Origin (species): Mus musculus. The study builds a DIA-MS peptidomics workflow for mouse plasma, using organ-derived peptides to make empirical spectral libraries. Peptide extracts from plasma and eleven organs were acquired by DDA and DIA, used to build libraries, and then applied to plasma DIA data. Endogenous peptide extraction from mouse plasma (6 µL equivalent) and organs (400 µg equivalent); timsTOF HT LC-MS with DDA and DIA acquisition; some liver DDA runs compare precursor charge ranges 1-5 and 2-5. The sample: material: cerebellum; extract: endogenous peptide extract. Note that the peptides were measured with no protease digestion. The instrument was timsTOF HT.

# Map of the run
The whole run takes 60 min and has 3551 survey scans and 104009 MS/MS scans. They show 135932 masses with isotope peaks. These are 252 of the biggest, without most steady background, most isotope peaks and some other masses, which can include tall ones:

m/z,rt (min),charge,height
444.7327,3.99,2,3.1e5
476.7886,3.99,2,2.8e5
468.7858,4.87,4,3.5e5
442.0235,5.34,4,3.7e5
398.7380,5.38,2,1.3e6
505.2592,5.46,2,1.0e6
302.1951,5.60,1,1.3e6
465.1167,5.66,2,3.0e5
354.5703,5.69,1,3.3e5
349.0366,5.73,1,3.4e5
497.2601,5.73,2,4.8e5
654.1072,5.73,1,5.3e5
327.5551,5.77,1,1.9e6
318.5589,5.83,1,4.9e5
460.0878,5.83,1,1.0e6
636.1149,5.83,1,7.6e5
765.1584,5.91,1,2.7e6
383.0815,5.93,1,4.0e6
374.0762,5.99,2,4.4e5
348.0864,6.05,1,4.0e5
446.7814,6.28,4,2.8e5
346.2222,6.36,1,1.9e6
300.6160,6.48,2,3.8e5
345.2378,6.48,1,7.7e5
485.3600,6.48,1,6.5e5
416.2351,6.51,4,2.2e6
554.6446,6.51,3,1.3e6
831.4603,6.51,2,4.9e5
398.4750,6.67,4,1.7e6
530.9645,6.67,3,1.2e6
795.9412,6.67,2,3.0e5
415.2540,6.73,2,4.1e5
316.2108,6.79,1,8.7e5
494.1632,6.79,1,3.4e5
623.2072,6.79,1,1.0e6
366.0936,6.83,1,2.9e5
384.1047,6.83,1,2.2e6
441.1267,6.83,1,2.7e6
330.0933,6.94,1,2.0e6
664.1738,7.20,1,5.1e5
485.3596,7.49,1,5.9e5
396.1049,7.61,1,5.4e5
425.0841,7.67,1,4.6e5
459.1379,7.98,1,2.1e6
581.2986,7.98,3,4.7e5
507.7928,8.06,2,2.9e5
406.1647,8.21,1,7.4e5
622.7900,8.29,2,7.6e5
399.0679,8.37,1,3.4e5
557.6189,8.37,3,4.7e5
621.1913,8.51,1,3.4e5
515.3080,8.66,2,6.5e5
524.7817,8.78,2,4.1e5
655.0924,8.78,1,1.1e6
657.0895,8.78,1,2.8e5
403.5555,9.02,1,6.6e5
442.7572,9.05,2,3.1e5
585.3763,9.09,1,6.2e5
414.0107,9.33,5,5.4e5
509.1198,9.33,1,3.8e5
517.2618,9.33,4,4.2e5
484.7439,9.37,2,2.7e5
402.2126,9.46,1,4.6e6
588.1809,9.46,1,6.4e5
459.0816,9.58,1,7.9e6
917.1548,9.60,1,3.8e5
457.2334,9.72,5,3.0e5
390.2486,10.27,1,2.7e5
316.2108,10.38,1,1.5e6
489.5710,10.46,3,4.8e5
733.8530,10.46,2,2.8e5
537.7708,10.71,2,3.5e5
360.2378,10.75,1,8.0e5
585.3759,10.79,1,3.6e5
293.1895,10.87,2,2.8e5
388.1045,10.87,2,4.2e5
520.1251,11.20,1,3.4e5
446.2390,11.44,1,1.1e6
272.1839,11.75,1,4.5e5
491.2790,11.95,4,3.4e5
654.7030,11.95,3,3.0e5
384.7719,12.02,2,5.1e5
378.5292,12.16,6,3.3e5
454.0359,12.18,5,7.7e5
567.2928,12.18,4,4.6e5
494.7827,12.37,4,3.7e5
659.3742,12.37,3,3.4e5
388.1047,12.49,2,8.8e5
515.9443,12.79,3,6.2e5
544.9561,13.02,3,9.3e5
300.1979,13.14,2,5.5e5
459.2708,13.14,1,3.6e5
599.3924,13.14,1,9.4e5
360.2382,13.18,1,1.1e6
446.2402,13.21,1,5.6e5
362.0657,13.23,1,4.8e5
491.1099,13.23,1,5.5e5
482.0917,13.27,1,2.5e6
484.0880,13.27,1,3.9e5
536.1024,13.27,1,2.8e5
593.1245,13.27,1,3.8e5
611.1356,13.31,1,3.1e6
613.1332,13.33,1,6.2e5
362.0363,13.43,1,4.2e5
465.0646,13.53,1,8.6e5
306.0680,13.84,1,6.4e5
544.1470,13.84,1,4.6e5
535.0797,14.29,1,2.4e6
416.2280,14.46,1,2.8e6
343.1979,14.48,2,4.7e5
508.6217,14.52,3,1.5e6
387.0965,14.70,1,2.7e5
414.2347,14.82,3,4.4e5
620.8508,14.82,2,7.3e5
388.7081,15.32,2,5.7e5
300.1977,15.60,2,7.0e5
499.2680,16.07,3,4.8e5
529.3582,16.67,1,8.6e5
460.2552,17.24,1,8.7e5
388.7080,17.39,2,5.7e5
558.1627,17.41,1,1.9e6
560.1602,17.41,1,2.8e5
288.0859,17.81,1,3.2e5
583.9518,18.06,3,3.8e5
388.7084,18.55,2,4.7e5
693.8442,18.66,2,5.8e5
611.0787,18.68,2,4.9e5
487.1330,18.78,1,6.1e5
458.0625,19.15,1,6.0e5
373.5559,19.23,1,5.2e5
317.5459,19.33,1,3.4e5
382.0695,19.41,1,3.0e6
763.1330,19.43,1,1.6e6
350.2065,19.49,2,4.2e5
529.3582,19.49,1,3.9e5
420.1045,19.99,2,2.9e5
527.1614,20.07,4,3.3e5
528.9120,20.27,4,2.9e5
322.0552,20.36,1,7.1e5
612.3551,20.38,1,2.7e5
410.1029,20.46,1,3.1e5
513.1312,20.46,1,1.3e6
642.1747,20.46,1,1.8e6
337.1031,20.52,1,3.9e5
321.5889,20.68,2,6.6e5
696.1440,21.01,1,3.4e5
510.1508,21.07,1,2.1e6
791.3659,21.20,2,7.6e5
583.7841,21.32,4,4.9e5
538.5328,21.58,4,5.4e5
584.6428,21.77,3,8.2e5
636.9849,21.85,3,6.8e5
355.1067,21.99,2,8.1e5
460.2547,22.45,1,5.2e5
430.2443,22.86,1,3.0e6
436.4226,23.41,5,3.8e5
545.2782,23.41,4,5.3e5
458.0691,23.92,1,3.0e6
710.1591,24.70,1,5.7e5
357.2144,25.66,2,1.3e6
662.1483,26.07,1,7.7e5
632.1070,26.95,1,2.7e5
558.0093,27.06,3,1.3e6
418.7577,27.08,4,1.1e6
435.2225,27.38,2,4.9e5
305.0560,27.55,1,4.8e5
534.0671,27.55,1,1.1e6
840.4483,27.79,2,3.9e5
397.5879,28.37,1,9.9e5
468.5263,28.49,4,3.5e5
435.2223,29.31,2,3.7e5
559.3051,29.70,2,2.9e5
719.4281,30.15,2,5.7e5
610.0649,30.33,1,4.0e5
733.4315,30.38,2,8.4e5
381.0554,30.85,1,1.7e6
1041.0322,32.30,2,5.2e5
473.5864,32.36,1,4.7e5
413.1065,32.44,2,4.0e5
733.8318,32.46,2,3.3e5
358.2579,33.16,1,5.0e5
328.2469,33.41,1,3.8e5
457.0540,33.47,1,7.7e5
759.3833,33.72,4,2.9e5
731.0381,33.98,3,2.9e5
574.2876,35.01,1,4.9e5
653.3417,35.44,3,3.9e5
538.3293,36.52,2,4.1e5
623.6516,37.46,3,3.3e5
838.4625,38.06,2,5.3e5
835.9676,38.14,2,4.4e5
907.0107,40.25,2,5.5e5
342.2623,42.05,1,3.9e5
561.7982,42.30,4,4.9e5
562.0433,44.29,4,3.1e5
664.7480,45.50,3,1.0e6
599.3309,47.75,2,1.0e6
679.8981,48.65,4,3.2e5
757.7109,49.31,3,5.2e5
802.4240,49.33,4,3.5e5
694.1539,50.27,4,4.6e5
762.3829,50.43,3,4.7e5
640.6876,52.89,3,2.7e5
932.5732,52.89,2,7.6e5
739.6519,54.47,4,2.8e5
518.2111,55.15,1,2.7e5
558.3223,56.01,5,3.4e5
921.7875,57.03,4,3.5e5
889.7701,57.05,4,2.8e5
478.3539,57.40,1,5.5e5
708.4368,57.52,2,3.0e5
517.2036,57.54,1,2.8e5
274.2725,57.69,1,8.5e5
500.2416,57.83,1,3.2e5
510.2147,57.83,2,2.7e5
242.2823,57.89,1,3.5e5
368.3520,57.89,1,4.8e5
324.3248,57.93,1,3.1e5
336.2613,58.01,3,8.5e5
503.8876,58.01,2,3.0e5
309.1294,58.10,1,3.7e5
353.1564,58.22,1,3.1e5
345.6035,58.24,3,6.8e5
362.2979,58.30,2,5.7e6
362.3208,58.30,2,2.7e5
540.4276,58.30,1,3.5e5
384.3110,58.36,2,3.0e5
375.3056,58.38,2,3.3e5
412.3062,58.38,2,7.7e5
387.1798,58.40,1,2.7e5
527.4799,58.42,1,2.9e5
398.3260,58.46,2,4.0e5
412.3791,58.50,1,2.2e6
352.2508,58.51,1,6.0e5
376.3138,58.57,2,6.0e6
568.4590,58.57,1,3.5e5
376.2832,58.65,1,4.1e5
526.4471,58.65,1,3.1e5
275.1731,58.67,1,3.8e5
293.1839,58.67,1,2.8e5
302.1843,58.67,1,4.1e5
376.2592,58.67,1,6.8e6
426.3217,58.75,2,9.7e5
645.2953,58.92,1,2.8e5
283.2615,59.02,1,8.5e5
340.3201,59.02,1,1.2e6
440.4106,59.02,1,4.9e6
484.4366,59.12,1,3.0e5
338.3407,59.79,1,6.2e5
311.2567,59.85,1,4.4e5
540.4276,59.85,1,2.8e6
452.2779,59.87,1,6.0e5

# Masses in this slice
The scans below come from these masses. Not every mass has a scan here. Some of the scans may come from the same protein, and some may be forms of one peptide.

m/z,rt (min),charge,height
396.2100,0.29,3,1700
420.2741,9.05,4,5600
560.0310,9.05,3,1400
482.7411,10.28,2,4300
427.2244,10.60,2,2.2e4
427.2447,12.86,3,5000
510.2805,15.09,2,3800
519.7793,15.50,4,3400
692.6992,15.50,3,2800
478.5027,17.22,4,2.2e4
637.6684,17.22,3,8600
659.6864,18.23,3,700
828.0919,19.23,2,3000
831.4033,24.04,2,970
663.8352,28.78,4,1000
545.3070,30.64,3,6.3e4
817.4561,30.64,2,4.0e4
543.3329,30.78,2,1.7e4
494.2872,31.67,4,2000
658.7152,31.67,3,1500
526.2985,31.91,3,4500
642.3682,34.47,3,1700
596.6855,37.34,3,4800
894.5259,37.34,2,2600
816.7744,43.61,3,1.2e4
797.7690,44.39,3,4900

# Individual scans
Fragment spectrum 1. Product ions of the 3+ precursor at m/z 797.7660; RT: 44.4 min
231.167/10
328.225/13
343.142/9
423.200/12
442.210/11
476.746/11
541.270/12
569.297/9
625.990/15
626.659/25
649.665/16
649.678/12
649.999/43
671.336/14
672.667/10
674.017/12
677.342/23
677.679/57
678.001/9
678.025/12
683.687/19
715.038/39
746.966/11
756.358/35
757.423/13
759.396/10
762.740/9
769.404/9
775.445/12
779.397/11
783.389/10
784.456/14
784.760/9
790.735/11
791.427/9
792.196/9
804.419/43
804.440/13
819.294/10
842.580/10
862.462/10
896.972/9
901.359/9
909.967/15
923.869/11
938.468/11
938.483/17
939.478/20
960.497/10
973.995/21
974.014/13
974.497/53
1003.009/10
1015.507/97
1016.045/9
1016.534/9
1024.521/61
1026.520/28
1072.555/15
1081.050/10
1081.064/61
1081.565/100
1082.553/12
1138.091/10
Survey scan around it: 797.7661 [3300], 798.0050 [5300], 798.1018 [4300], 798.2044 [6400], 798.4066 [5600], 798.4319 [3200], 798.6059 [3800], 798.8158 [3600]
Putative peptide: TKFYTDPVEAVKDIPNGATLLV, probability 90%
Protein: Succinyl-CoA:3-ketoacid coenzyme A transferase 1, mitochondrial (Oxct1, Q9D0K2)
Fragment matches: 231.167 y2, 328.225 int(TLL), 476.746 b8++, 541.270 b9++, 756.358 b6, 784.456 y8, 804.419 b14++, 909.967 b16++, 938.483 b17++, 973.995 b18++, 1015.507 b19-H2O++, 1024.521 b19++, 1072.555 b20-NH3++, 1081.064 b20++, 1081.565 y20++

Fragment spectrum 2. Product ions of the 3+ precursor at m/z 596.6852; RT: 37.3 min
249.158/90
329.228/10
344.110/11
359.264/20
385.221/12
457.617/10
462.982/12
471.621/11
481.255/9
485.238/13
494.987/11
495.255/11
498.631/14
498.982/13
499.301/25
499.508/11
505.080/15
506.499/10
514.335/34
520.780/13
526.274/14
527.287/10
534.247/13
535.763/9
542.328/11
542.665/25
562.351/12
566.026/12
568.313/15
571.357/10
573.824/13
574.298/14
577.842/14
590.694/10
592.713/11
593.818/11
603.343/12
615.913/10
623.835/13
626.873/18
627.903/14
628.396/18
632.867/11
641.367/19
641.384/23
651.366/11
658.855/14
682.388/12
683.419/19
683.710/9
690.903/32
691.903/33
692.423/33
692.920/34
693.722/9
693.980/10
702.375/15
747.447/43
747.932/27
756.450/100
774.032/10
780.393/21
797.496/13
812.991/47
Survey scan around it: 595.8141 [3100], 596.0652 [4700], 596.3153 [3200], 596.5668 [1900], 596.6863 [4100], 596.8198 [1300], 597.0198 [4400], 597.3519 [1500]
Putative peptide: YLQENLGSRIAALKVI, probability 90%
Protein: Dipeptidyl peptidase 8 (Dpp8, Q80YA7)
Fragment matches: 249.158 a2, 359.264 y3, 485.238 int(LQEN), 514.335 y10++, 534.247 b4, 542.328 y15+++, 627.903 y12++, 658.855 b12++, 683.419 y13-H2O++, 692.423 y13++, 692.920 y13++ isotope, 747.447 y14-H2O++, 747.932 y14-NH3++, 756.450 y14++, 812.991 y15++

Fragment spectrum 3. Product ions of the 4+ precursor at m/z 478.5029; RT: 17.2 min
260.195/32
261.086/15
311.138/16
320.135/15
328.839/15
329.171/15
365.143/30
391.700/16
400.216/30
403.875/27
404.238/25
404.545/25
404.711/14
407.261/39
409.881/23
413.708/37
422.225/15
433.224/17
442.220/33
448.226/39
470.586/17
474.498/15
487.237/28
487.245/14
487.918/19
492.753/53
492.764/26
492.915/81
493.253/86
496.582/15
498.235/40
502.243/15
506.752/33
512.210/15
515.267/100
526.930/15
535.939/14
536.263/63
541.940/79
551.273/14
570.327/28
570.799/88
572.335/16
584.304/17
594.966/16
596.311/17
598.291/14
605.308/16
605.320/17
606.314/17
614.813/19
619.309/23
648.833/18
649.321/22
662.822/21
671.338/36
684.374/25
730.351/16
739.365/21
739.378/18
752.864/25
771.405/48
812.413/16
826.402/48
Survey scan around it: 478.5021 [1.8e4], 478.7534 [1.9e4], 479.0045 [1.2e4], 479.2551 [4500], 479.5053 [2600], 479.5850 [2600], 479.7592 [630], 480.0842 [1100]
Putative peptide: PREDRATWKSNYFLK, probability 99%
Protein: Large ribosomal subunit protein uL10 (Rplp0, P14869)
Fragment matches: 260.195 y2, 365.143 int(SNY), 404.711 b7-H2O++, 407.261 y3, 409.881 b10+++, 413.708 b7++, 498.235 b4, 502.243 b12+++, 506.752 b8++, 512.210 int(SNYF), 551.273 b13+++, 570.327 y4, 570.799 b9++, 605.308 b10-H2O++, 605.320 y14+++, 662.822 b11-NH3++, 671.338 b11++, 684.374 y5, 752.864 b12++, 771.405 y6, 826.402 b7

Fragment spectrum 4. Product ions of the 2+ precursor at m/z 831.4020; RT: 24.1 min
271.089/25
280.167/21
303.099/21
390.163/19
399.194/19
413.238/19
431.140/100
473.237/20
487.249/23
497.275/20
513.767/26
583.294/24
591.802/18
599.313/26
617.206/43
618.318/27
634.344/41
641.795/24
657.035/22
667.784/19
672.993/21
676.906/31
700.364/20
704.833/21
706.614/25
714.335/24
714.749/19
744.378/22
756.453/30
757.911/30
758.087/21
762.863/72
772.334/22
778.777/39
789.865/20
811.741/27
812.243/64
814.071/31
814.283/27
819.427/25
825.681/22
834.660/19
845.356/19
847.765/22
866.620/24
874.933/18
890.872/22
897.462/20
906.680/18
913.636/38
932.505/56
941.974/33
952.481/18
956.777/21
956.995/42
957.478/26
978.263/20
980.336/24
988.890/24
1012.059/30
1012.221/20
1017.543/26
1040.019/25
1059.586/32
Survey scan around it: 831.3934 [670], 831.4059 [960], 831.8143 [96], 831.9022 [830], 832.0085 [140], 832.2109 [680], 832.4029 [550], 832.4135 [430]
Putative peptide: DEADADLINAGKETVT, probability 90%
Protein: Succinyl-CoA:3-ketoacid coenzyme A transferase 1, mitochondrial (Oxct1, Q9D0K2)
Fragment matches: 413.238 int(ADLI), 431.140 b4, 617.206 b6, 634.344 y6, 700.364 y14-H2O++, 762.863 b15-H2O++, 819.427 y8, 932.505 y9

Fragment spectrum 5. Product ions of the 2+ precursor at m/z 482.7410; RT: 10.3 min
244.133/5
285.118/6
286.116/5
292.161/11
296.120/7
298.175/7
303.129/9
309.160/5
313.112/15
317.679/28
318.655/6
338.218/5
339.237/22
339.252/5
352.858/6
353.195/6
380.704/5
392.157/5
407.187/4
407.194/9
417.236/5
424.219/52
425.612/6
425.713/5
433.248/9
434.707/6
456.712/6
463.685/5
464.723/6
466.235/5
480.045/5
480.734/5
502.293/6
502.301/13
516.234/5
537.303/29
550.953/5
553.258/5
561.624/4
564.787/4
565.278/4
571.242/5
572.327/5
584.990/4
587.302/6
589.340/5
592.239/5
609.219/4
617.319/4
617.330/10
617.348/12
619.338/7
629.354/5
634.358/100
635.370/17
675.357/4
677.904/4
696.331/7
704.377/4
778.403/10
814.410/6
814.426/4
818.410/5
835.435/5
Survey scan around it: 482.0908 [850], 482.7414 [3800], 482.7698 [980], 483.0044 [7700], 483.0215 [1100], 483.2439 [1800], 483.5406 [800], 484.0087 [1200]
Putative peptide: EGGSPIKYN, probability 99%
Protein: Succinyl-CoA:3-ketoacid coenzyme A transferase 1, mitochondrial (Oxct1, Q9D0K2)
Fragment matches: 296.120 y2, 298.175 int(SPI), 313.112 b4-H2O, 317.679 y5++, 339.237 int(PIK), 380.704 y7-H2O++, 407.194 y3-NH3, 424.219 y3, 502.301 int(PIKY), 537.303 y4, 617.330 y5-NH3, 634.358 y5, 778.403 y7, 814.410 b8-H2O, 818.410 y8-NH3, 835.435 y8

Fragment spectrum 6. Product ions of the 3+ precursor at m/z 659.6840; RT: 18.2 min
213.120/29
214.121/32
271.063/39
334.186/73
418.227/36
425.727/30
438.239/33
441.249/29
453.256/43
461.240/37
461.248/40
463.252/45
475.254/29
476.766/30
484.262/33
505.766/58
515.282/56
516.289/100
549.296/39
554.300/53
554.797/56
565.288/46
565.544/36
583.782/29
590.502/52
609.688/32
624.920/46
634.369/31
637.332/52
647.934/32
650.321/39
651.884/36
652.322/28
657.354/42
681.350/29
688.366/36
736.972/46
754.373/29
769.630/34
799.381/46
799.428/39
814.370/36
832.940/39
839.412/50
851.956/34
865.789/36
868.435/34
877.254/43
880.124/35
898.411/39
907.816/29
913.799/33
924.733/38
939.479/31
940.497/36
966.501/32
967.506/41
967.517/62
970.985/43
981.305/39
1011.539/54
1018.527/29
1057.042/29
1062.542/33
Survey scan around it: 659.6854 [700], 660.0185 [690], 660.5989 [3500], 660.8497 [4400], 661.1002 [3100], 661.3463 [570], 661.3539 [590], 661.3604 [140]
Putative peptide: AAAAPAAAATTAAPAAAAAPAKAE, probability 90%
Protein: Large ribosomal subunit protein uL10 (Rplp0, P14869)
Fragment matches: 214.121 b3, 418.227 y4, 475.254 y11-H2O++, 484.262 y11++, 515.282 y5, 657.354 y7, 799.428 y9, 868.435 b11, 939.479 b12, 967.517 y11

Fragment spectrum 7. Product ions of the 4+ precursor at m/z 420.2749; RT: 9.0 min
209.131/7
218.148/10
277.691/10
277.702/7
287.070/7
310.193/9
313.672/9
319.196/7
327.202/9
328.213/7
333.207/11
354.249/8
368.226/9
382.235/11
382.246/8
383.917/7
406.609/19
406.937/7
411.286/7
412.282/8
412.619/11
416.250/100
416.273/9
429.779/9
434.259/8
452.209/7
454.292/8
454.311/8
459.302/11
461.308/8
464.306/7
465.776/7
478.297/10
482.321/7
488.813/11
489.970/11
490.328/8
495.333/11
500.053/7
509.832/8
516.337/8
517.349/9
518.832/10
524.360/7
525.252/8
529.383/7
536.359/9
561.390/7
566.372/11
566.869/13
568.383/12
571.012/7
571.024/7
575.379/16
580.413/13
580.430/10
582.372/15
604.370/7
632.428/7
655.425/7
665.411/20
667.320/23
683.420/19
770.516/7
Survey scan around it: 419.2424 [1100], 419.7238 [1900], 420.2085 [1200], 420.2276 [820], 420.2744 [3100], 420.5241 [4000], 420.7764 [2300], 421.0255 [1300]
Putative peptide: TKRPVTPKKLLPTKA, probability 99%
Protein: Calmodulin-regulated spectrin-associated protein 2 (Camsap2, Q8C1B1)
Fragment matches: 218.148 y2, 319.196 y3, 327.202 int(TPK), 333.207 b6-H2O++, 354.249 int(PKK), 383.917 b10+++, 416.250 y4, 509.832 b9-H2O++, 518.832 b9++, 566.372 b10-H2O++, 566.869 b10-NH3++, 575.379 b10++, 580.413 int(PKKLL), 582.372 b5, 655.425 a6, 665.411 b6-H2O, 683.420 b6, 770.516 y7

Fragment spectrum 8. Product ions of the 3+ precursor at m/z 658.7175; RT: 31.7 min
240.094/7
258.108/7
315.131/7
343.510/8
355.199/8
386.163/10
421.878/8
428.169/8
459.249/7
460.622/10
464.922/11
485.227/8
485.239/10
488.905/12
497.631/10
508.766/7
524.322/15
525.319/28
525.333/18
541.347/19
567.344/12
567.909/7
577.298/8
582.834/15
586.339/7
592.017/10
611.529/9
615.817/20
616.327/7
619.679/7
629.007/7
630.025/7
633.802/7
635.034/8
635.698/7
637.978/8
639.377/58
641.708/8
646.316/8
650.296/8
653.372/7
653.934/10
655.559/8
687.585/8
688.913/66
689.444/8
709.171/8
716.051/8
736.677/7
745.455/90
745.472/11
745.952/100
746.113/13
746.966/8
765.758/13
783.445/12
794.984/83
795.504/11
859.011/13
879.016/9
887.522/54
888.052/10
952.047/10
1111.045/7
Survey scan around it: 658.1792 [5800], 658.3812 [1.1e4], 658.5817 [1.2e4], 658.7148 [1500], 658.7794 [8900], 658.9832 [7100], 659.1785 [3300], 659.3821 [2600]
Putative peptide: AEGQVLVLDGRGHLLGRLA, probability 99%
Protein: Large ribosomal subunit protein uL13 (Rpl13a, P19253)
Fragment matches: 240.094 b3-H2O, 258.108 b3, 315.131 int(EGQ), 386.163 b4, 485.239 b5, 525.319 y10++, 582.834 y11++, 592.017 y17+++, 635.034 y18+++, 639.377 y12++, 688.913 y13++, 745.455 y14++, 745.952 y14++ isotope, 794.984 y15++, 859.011 y16++, 879.016 y17-NH3++, 887.522 y17++, 952.047 y18++

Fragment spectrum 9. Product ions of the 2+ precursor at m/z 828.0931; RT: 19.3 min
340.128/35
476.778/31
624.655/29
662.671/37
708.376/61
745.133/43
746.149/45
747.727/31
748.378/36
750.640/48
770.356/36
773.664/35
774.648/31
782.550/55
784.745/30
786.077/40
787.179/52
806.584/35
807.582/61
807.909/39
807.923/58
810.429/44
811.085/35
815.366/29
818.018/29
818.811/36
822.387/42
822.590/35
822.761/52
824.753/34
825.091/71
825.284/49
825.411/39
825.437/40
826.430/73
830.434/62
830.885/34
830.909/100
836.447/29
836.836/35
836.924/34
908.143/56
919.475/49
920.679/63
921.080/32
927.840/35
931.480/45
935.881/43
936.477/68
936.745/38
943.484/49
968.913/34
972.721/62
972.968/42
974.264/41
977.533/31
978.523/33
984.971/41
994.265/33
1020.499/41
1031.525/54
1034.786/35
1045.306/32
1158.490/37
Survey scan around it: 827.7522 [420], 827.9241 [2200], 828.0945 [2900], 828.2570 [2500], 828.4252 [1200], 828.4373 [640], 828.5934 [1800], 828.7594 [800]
Putative peptide: unknown

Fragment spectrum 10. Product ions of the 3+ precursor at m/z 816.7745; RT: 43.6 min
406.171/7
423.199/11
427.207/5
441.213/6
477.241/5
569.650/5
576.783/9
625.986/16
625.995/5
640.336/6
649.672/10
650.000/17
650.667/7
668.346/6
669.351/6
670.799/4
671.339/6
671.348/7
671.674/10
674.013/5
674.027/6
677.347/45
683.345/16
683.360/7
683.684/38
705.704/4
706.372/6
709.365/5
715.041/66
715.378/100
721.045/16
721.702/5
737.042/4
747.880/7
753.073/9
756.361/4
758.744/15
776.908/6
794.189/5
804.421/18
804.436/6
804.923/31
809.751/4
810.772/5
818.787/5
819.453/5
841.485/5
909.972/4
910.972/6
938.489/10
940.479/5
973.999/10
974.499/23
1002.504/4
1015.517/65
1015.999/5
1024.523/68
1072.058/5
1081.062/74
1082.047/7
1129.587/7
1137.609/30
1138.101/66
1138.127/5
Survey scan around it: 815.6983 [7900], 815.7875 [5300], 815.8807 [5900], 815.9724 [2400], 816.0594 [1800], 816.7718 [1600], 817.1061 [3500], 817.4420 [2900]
Against scan 1, this peptide measures about 57.03 Da heavier. The peaks in common include that scan's b6, b14++, b16++, b17++, b18++, b19++ and b20++. Shifted by that mass: that scan's y8 to 841.485 (y9 here).
Putative peptide: TKFYTDPVEAVKDIPNGATLLVG, probability 99%
Protein: Succinyl-CoA:3-ketoacid coenzyme A transferase 1, mitochondrial (Oxct1, Q9D0K2)
Fragment matches: 427.207 b7++, 441.213 int(PNGAT), 576.783 b10++, 747.880 b13++, 756.361 b6, 804.421 b14++, 804.923 b14++ isotope, 810.772 parent-H2O+++, 841.485 y9, 909.972 b16++, 938.489 b17++, 973.999 b18++, 974.499 b18++ isotope, 1015.517 b19-H2O++, 1015.999 b19-NH3++, 1024.523 b19++, 1072.058 b20-H2O++, 1081.062 b20++, 1137.609 b21++, 1138.101 b21++ isotope

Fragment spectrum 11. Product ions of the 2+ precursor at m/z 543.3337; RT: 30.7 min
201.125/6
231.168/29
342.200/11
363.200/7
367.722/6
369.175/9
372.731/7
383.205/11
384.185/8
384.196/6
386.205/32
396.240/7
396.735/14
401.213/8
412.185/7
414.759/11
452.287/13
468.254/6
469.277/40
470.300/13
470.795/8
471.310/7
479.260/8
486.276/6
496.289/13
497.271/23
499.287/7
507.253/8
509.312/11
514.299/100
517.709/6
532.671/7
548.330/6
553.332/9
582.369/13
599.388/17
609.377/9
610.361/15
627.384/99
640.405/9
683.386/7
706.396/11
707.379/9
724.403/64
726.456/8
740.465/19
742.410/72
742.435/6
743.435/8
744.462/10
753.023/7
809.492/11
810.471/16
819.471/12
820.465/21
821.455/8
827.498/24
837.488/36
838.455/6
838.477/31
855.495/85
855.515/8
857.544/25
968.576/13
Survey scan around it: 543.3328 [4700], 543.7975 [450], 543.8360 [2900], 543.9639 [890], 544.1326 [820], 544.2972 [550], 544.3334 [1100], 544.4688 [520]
Putative peptide: EVLKTNGLLV, probability 99%
Protein: Large ribosomal subunit protein uL13 (Rpl13a, P19253)
Fragment matches: 201.125 a2, 231.168 y2, 342.200 b3, 363.200 b7-NH3++, 372.731 y7++, 386.205 int(TNGL), 401.213 int(KTNG), 452.287 b4-H2O, 470.300 b4, 553.332 b5-H2O, 724.403 b7-H2O, 726.456 y7-H2O, 742.410 b7, 744.462 y7, 827.498 a8, 837.488 b8-H2O, 838.477 b8-NH3, 855.495 b8, 857.544 y8, 968.576 b9

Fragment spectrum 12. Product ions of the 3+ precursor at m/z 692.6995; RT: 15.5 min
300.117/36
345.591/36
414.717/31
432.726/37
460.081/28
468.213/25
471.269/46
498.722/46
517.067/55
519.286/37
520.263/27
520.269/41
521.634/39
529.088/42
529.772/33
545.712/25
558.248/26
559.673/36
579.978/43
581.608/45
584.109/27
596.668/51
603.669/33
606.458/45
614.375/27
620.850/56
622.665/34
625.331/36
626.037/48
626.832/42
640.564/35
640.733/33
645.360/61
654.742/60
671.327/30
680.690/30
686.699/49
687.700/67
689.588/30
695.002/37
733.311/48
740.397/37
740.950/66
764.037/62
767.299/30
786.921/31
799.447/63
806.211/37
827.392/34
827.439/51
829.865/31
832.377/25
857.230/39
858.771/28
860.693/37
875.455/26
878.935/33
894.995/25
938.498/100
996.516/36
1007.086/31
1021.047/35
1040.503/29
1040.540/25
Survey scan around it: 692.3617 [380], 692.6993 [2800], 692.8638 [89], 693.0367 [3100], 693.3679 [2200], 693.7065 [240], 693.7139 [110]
Putative peptide: SQPRASLSPDVGSTVQRKY, probability 60%; none of these, probability 40%
Protein: Centrosomal protein of 126 kDa (Cep126, Q0VBV7), if the peptide is right
Fragment matches: 432.726 y7-NH3++, 519.286 y9++, 520.263 b10++, 625.331 y11++, 686.699 parent-H2O+++, 740.397 b7, 827.439 b8, 875.455 b17-NH3++, 938.498 y8

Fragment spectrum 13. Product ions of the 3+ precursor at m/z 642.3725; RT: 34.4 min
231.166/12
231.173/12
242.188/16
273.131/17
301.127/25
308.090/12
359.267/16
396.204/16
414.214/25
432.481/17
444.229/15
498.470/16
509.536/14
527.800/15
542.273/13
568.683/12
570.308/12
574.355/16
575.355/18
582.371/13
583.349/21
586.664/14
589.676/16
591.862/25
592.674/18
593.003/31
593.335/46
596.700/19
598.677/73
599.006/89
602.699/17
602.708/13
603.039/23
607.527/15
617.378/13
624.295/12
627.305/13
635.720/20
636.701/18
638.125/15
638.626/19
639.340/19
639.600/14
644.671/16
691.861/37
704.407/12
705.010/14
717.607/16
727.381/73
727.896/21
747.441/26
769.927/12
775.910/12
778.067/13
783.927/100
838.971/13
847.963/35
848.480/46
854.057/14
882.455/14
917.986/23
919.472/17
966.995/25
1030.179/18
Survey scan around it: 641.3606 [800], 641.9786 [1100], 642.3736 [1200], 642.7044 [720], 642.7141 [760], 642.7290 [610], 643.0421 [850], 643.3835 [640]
Putative peptide: HYLQENLGSRIAALKVI, probability 90%
Protein: Dipeptidyl peptidase 8 (Dpp8, Q80YA7)
Fragment matches: 231.173 y2, 273.131 a2, 301.127 b2, 359.267 y3, 396.204 b3-H2O, 414.214 b3, 542.273 b4, 636.701 parent-NH3+++, 691.861 b12++, 727.381 b13++, 747.441 y14-H2O++, 783.927 b14++, 838.971 b15-H2O++, 847.963 b15++

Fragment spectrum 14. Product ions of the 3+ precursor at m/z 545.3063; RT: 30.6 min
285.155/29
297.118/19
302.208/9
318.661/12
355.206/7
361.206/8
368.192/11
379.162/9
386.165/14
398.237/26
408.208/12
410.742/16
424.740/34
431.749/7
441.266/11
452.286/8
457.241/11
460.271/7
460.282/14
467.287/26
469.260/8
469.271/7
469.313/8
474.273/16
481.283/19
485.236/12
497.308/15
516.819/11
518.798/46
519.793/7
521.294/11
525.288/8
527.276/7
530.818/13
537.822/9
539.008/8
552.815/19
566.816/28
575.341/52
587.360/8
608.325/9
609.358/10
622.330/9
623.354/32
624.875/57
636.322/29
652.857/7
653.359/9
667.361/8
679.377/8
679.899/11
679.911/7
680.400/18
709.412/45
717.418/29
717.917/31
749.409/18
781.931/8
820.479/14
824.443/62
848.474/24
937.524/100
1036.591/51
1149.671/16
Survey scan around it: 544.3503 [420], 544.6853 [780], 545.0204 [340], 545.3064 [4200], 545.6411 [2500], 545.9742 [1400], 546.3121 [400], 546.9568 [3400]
Against scan 8, the neutral mass is about 340.23 Da lighter. Recurring here: that scan's b4 and b5. Shifted by that mass, divided by the ion's charge: that scan's y10++ to 355.206 (y7++ here), y12++ to 469.260 (y9++ here), y13++ to 518.798 (y10++ here), y14++ to 575.341 (y11++ here), y15++ to 624.875 (y12++ here).
Putative peptide: AEGQVLVLDGRGHLLG, probability 99%
Protein: Large ribosomal subunit protein uL13 (Rpl13a, P19253)
Fragment matches: 285.155 int(GQV), 302.208 y3, 355.206 y7++, 386.165 b4, 398.237 int(GQVL), 408.208 int(GRGH), 457.241 a5, 469.260 y9++, 485.236 b5, 518.798 y10++, 575.341 y11++, 624.875 y12++, 679.377 b7-H2O, 679.899 y13-H2O++, 680.400 y13-NH3++, 709.412 y7, 717.418 y14++, 717.917 y14++ isotope, 781.931 y15++, 824.443 y8, 937.524 y9, 1036.591 y10, 1149.671 y11

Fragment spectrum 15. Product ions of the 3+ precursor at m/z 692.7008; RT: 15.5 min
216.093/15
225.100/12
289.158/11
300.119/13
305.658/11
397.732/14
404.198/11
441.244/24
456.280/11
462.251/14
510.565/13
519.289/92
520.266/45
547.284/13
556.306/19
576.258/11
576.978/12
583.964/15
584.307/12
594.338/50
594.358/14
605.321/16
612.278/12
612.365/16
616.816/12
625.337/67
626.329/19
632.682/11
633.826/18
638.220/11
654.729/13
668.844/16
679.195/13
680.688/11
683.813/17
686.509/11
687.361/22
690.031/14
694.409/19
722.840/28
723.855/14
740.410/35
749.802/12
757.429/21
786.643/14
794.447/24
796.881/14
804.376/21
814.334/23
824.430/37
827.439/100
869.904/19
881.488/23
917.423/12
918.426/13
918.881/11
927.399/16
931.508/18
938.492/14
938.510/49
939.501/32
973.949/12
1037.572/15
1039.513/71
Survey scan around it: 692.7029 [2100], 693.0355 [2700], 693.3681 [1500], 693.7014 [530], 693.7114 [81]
Putative peptide: SQPRASLSPDVGSTVQRKY, probability 90%
Protein: Centrosomal protein of 126 kDa (Cep126, Q0VBV7)
Fragment matches: 289.158 y4-NH3++, 300.119 int(SPD), 397.732 y6++, 441.244 y7++, 519.289 y9++, 520.266 b10++, 594.338 y4, 616.816 y11-NH3++, 625.337 y11++, 668.844 y12++, 740.410 b7, 794.447 y6, 827.439 b8, 881.488 y7, 938.510 y8, 939.501 b18-NH3++, 1037.572 y9, 1039.513 b10

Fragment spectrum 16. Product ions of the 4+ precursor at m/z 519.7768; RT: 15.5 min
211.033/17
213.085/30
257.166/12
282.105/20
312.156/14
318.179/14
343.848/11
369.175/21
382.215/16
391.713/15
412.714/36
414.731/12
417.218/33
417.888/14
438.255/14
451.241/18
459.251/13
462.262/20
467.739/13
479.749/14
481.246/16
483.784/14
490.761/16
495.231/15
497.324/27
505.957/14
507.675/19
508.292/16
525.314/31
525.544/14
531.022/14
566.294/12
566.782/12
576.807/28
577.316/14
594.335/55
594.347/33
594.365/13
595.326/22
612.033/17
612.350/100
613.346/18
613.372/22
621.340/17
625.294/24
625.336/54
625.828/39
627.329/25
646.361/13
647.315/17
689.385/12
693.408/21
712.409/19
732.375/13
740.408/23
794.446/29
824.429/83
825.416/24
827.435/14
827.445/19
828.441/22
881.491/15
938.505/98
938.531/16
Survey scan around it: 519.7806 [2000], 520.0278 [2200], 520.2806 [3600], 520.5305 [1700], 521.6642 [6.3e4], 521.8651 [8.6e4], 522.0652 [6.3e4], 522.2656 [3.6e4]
Same neutral mass as scan 15, in a different charge state and at about the same time. Recurring here: that scan's b7, b8, y4, y6, y7, y8 and y11++.
Putative peptide: SQPRASLSPDVGSTVQRKY, probability 99%
Protein: Centrosomal protein of 126 kDa (Cep126, Q0VBV7)
Fragment matches: 312.156 int(PDV), 417.218 y11+++, 451.241 b4-H2O, 525.314 int(PRASL), 576.807 y10++, 577.316 y4-NH3, 594.335 y4, 612.350 int(PRASLS), 625.336 y11++, 627.329 b6, 693.408 y5, 712.409 a7, 740.408 b7, 794.446 y6, 827.435 b8, 881.491 y7, 938.505 y8

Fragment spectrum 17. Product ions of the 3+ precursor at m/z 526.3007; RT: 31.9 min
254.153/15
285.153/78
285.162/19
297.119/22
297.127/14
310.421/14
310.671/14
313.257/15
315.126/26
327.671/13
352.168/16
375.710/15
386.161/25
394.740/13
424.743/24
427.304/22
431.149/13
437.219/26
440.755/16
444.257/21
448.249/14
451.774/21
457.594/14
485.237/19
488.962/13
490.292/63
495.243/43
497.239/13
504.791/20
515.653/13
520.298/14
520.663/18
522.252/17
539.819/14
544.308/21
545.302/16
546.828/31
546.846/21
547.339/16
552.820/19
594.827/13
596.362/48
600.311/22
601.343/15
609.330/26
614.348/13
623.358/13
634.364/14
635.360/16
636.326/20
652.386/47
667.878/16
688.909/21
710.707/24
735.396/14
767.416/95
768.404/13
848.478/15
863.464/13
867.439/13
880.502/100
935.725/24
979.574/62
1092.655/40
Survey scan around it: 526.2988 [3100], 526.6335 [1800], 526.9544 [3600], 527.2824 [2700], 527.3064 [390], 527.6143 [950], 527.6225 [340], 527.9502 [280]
Against scan 14, this peptide measures about 57.02 Da lighter. Shared peaks include that scan's b4 and b5. Moved by the same mass, divided by the ion's charge: scan 14's y7 to 652.386 (y6 here), y8 to 767.416 (y7 here), y9 to 880.502 (y8 here), y9++ to 440.755 (y8++ here), y10 to 979.574 (y9 here).
Putative peptide: AEGQVLVLDGRGHLL, probability 99%
Protein: Large ribosomal subunit protein uL13 (Rpl13a, P19253)
Fragment matches: 386.161 b4, 440.755 y8++, 485.237 b5, 490.292 y9++, 520.298 parent-H2O+++, 546.828 y10++, 596.362 y11++, 635.360 y6-NH3, 652.386 y6, 688.909 y13++, 767.416 y7, 863.464 y8-NH3, 880.502 y8, 979.574 y9, 1092.655 y10

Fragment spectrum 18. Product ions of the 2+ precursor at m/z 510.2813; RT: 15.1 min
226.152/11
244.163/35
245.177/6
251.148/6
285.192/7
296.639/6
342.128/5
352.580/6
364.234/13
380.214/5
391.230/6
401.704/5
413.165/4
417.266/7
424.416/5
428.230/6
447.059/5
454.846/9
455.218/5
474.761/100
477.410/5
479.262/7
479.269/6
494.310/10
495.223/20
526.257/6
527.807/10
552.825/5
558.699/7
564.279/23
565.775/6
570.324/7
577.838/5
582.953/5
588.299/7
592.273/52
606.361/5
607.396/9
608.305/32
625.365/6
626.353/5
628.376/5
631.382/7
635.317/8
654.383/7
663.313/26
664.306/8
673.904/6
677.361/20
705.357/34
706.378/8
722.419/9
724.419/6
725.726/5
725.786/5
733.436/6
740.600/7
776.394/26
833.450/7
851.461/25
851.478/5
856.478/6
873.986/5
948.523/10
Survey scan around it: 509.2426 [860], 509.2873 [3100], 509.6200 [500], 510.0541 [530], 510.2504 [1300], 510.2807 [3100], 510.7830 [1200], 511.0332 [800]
Putative peptide: APEDIHIPK, probability 99%
Protein: Succinyl-CoA:3-ketoacid coenzyme A transferase 1, mitochondrial (Oxct1, Q9D0K2)
Fragment matches: 244.163 y2, 342.128 int(PED), 364.234 int(IHI), 413.165 b4, 474.761 y8++, 479.262 int(DIHI), 494.310 y4, 495.223 int(EDIH), 526.257 b5, 592.273 int(PEDIH), 607.396 y5, 635.317 a6, 663.313 b6, 705.357 int(PEDIHI), 722.419 y6, 776.394 b7, 833.450 y7-H2O, 851.461 y7, 948.523 y8

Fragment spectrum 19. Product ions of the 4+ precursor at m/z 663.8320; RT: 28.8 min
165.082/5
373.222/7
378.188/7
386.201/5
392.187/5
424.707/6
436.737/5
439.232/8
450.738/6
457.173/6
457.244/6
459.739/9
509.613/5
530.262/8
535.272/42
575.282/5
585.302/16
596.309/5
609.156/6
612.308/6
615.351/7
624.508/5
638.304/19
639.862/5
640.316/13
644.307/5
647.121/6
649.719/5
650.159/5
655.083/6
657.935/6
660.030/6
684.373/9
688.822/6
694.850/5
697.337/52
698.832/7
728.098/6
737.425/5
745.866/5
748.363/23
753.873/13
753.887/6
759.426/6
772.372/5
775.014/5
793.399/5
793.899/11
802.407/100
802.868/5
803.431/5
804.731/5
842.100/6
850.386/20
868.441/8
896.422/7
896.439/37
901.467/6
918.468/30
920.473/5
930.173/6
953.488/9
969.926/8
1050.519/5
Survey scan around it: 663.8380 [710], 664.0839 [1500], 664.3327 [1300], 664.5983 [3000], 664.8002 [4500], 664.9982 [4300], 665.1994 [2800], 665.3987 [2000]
Putative peptide: EKQAQYLGMPINGPFKPDHYRY, probability 99%
Protein: Adenosylhomocysteinase (Ahcy, P50247)
Fragment matches: 373.222 int(PFK), 386.201 b3, 439.232 b4-H2O, 450.738 b8-H2O++, 457.244 b4, 459.739 b8++, 535.272 y13+++, 585.302 b5, 638.304 y4, 640.316 y10++, 688.822 y11-NH3++, 697.337 y11++, 748.363 b6, 753.873 y12++, 772.372 b20+++, 793.399 y13-H2O++, 793.899 y13-NH3++, 802.407 y13++, 850.386 y6, 896.439 y15++, 918.468 b8

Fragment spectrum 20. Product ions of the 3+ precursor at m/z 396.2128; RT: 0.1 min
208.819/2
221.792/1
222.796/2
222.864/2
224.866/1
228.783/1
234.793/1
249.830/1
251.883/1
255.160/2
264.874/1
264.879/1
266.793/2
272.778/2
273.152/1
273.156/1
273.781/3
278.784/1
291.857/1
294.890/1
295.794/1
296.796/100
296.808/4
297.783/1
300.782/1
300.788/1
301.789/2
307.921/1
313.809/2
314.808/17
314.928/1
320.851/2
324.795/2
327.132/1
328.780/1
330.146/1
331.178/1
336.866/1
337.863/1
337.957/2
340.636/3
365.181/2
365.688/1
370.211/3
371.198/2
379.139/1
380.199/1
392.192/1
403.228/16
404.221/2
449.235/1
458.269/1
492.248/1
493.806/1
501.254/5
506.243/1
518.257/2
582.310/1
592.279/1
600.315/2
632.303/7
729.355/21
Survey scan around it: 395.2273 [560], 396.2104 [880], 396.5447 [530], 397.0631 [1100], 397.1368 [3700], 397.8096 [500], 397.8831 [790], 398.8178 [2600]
Putative peptide: GKSGKPGGDVRE, probability 99%
Protein: Succinyl-CoA:3-ketoacid coenzyme A transferase 1, mitochondrial (Oxct1, Q9D0K2)
Fragment matches: 273.156 b3, 327.132 int(PGGD), 365.181 y7++, 370.211 int(SGKP), 403.228 y3, 458.269 b5, 492.248 y10-H2O++, 501.254 y10++, 518.257 y4, 632.303 y6, 729.355 y7

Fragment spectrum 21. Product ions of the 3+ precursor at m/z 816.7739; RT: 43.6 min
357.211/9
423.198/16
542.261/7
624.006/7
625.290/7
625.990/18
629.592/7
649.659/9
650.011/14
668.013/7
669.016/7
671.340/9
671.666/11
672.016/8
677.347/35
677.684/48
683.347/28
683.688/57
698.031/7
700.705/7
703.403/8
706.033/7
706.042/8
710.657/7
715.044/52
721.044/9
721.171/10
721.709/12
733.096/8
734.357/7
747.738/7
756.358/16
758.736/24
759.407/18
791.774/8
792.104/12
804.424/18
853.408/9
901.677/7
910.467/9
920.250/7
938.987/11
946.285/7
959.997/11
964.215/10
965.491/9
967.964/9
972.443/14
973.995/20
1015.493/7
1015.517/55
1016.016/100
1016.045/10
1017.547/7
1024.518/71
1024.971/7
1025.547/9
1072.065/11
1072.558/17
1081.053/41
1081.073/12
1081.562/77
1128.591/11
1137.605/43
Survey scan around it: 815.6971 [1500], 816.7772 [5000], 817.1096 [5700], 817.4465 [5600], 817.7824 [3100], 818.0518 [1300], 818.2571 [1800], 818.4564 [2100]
The same precursor as scan 10 and at about the same time. Shared peaks include that scan's b6, b14++, b18++, b19++, b20++ and b21++.
Putative peptide: TKFYTDPVEAVKDIPNGATLLVG, probability 90%
Protein: Succinyl-CoA:3-ketoacid coenzyme A transferase 1, mitochondrial (Oxct1, Q9D0K2)
Fragment matches: 357.211 int(KDI), 756.358 b6, 804.424 b14++, 853.408 b7, 965.491 b18-NH3++, 973.995 b18++, 1015.517 b19-H2O++, 1016.016 b19-NH3++, 1024.518 b19++, 1072.065 b20-H2O++, 1072.558 b20-NH3++, 1081.053 b20++, 1081.562 b20++ isotope, 1128.591 b21-H2O++, 1137.605 b21++

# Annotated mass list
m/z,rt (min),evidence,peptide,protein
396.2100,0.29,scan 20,GKSGKPGGDVRE,Oxct1
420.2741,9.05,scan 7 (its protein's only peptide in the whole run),TKRPVTPKKLLPTKA,Camsap2 (rests on one peptide)
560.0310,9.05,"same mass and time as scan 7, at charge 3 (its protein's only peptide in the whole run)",TKRPVTPKKLLPTKA,Camsap2 (rests on one peptide)
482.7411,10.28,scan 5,EGGSPIKYN,Oxct1
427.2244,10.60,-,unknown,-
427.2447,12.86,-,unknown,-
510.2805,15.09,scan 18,APEDIHIPK,Oxct1
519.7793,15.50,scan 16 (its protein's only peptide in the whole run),SQPRASLSPDVGSTVQRKY,Cep126 (rests on one peptide)
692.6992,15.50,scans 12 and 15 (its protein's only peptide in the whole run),SQPRASLSPDVGSTVQRKY,Cep126 (rests on one peptide)
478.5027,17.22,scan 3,PREDRATWKSNYFLK,Rplp0
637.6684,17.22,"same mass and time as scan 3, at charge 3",PREDRATWKSNYFLK,Rplp0
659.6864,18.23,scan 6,AAAAPAAAATTAAPAAAAAPAKAE,Rplp0
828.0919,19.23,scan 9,unknown,-
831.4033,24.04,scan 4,DEADADLINAGKETVT,Oxct1
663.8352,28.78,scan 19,EKQAQYLGMPINGPFKPDHYRY,Ahcy
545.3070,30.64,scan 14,AEGQVLVLDGRGHLLG,Rpl13a
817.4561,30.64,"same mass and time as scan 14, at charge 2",AEGQVLVLDGRGHLLG,Rpl13a
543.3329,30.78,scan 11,EVLKTNGLLV,Rpl13a
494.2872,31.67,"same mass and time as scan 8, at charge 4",AEGQVLVLDGRGHLLGRLA,Rpl13a
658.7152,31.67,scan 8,AEGQVLVLDGRGHLLGRLA,Rpl13a
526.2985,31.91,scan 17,AEGQVLVLDGRGHLL,Rpl13a
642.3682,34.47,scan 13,HYLQENLGSRIAALKVI,Dpp8
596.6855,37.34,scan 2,YLQENLGSRIAALKVI,Dpp8
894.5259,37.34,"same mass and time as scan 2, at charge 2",YLQENLGSRIAALKVI,Dpp8
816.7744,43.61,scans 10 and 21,TKFYTDPVEAVKDIPNGATLLVG,Oxct1
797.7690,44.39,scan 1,TKFYTDPVEAVKDIPNGATLLV,Oxct1

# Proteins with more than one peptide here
- Scans 1, 4, 5, 10, 18, 20 and 21: 6 peptides of Succinyl-CoA:3-ketoacid coenzyme A transferase 1, mitochondrial (Oxct1, Q9D0K2). These scans cover residues 40-62, 167-175, 255-263, 292-303 and 357-372 of its 520 residues.
- Scans 2 and 13: 2 peptides of Dipeptidyl peptidase 8 (Dpp8, Q80YA7). These scans cover residues 876-892 of its 892 residues.
- Scans 3 and 6: 2 peptides of Large ribosomal subunit protein uL10 (Rplp0, P14869). These scans cover residues 2-16 and 276-299 of its 317 residues.
- Scans 8, 11, 14 and 17: 4 peptides of Large ribosomal subunit protein uL13 (Rpl13a, P19253). These scans cover residues 2-20 and 194-203 of its 203 residues.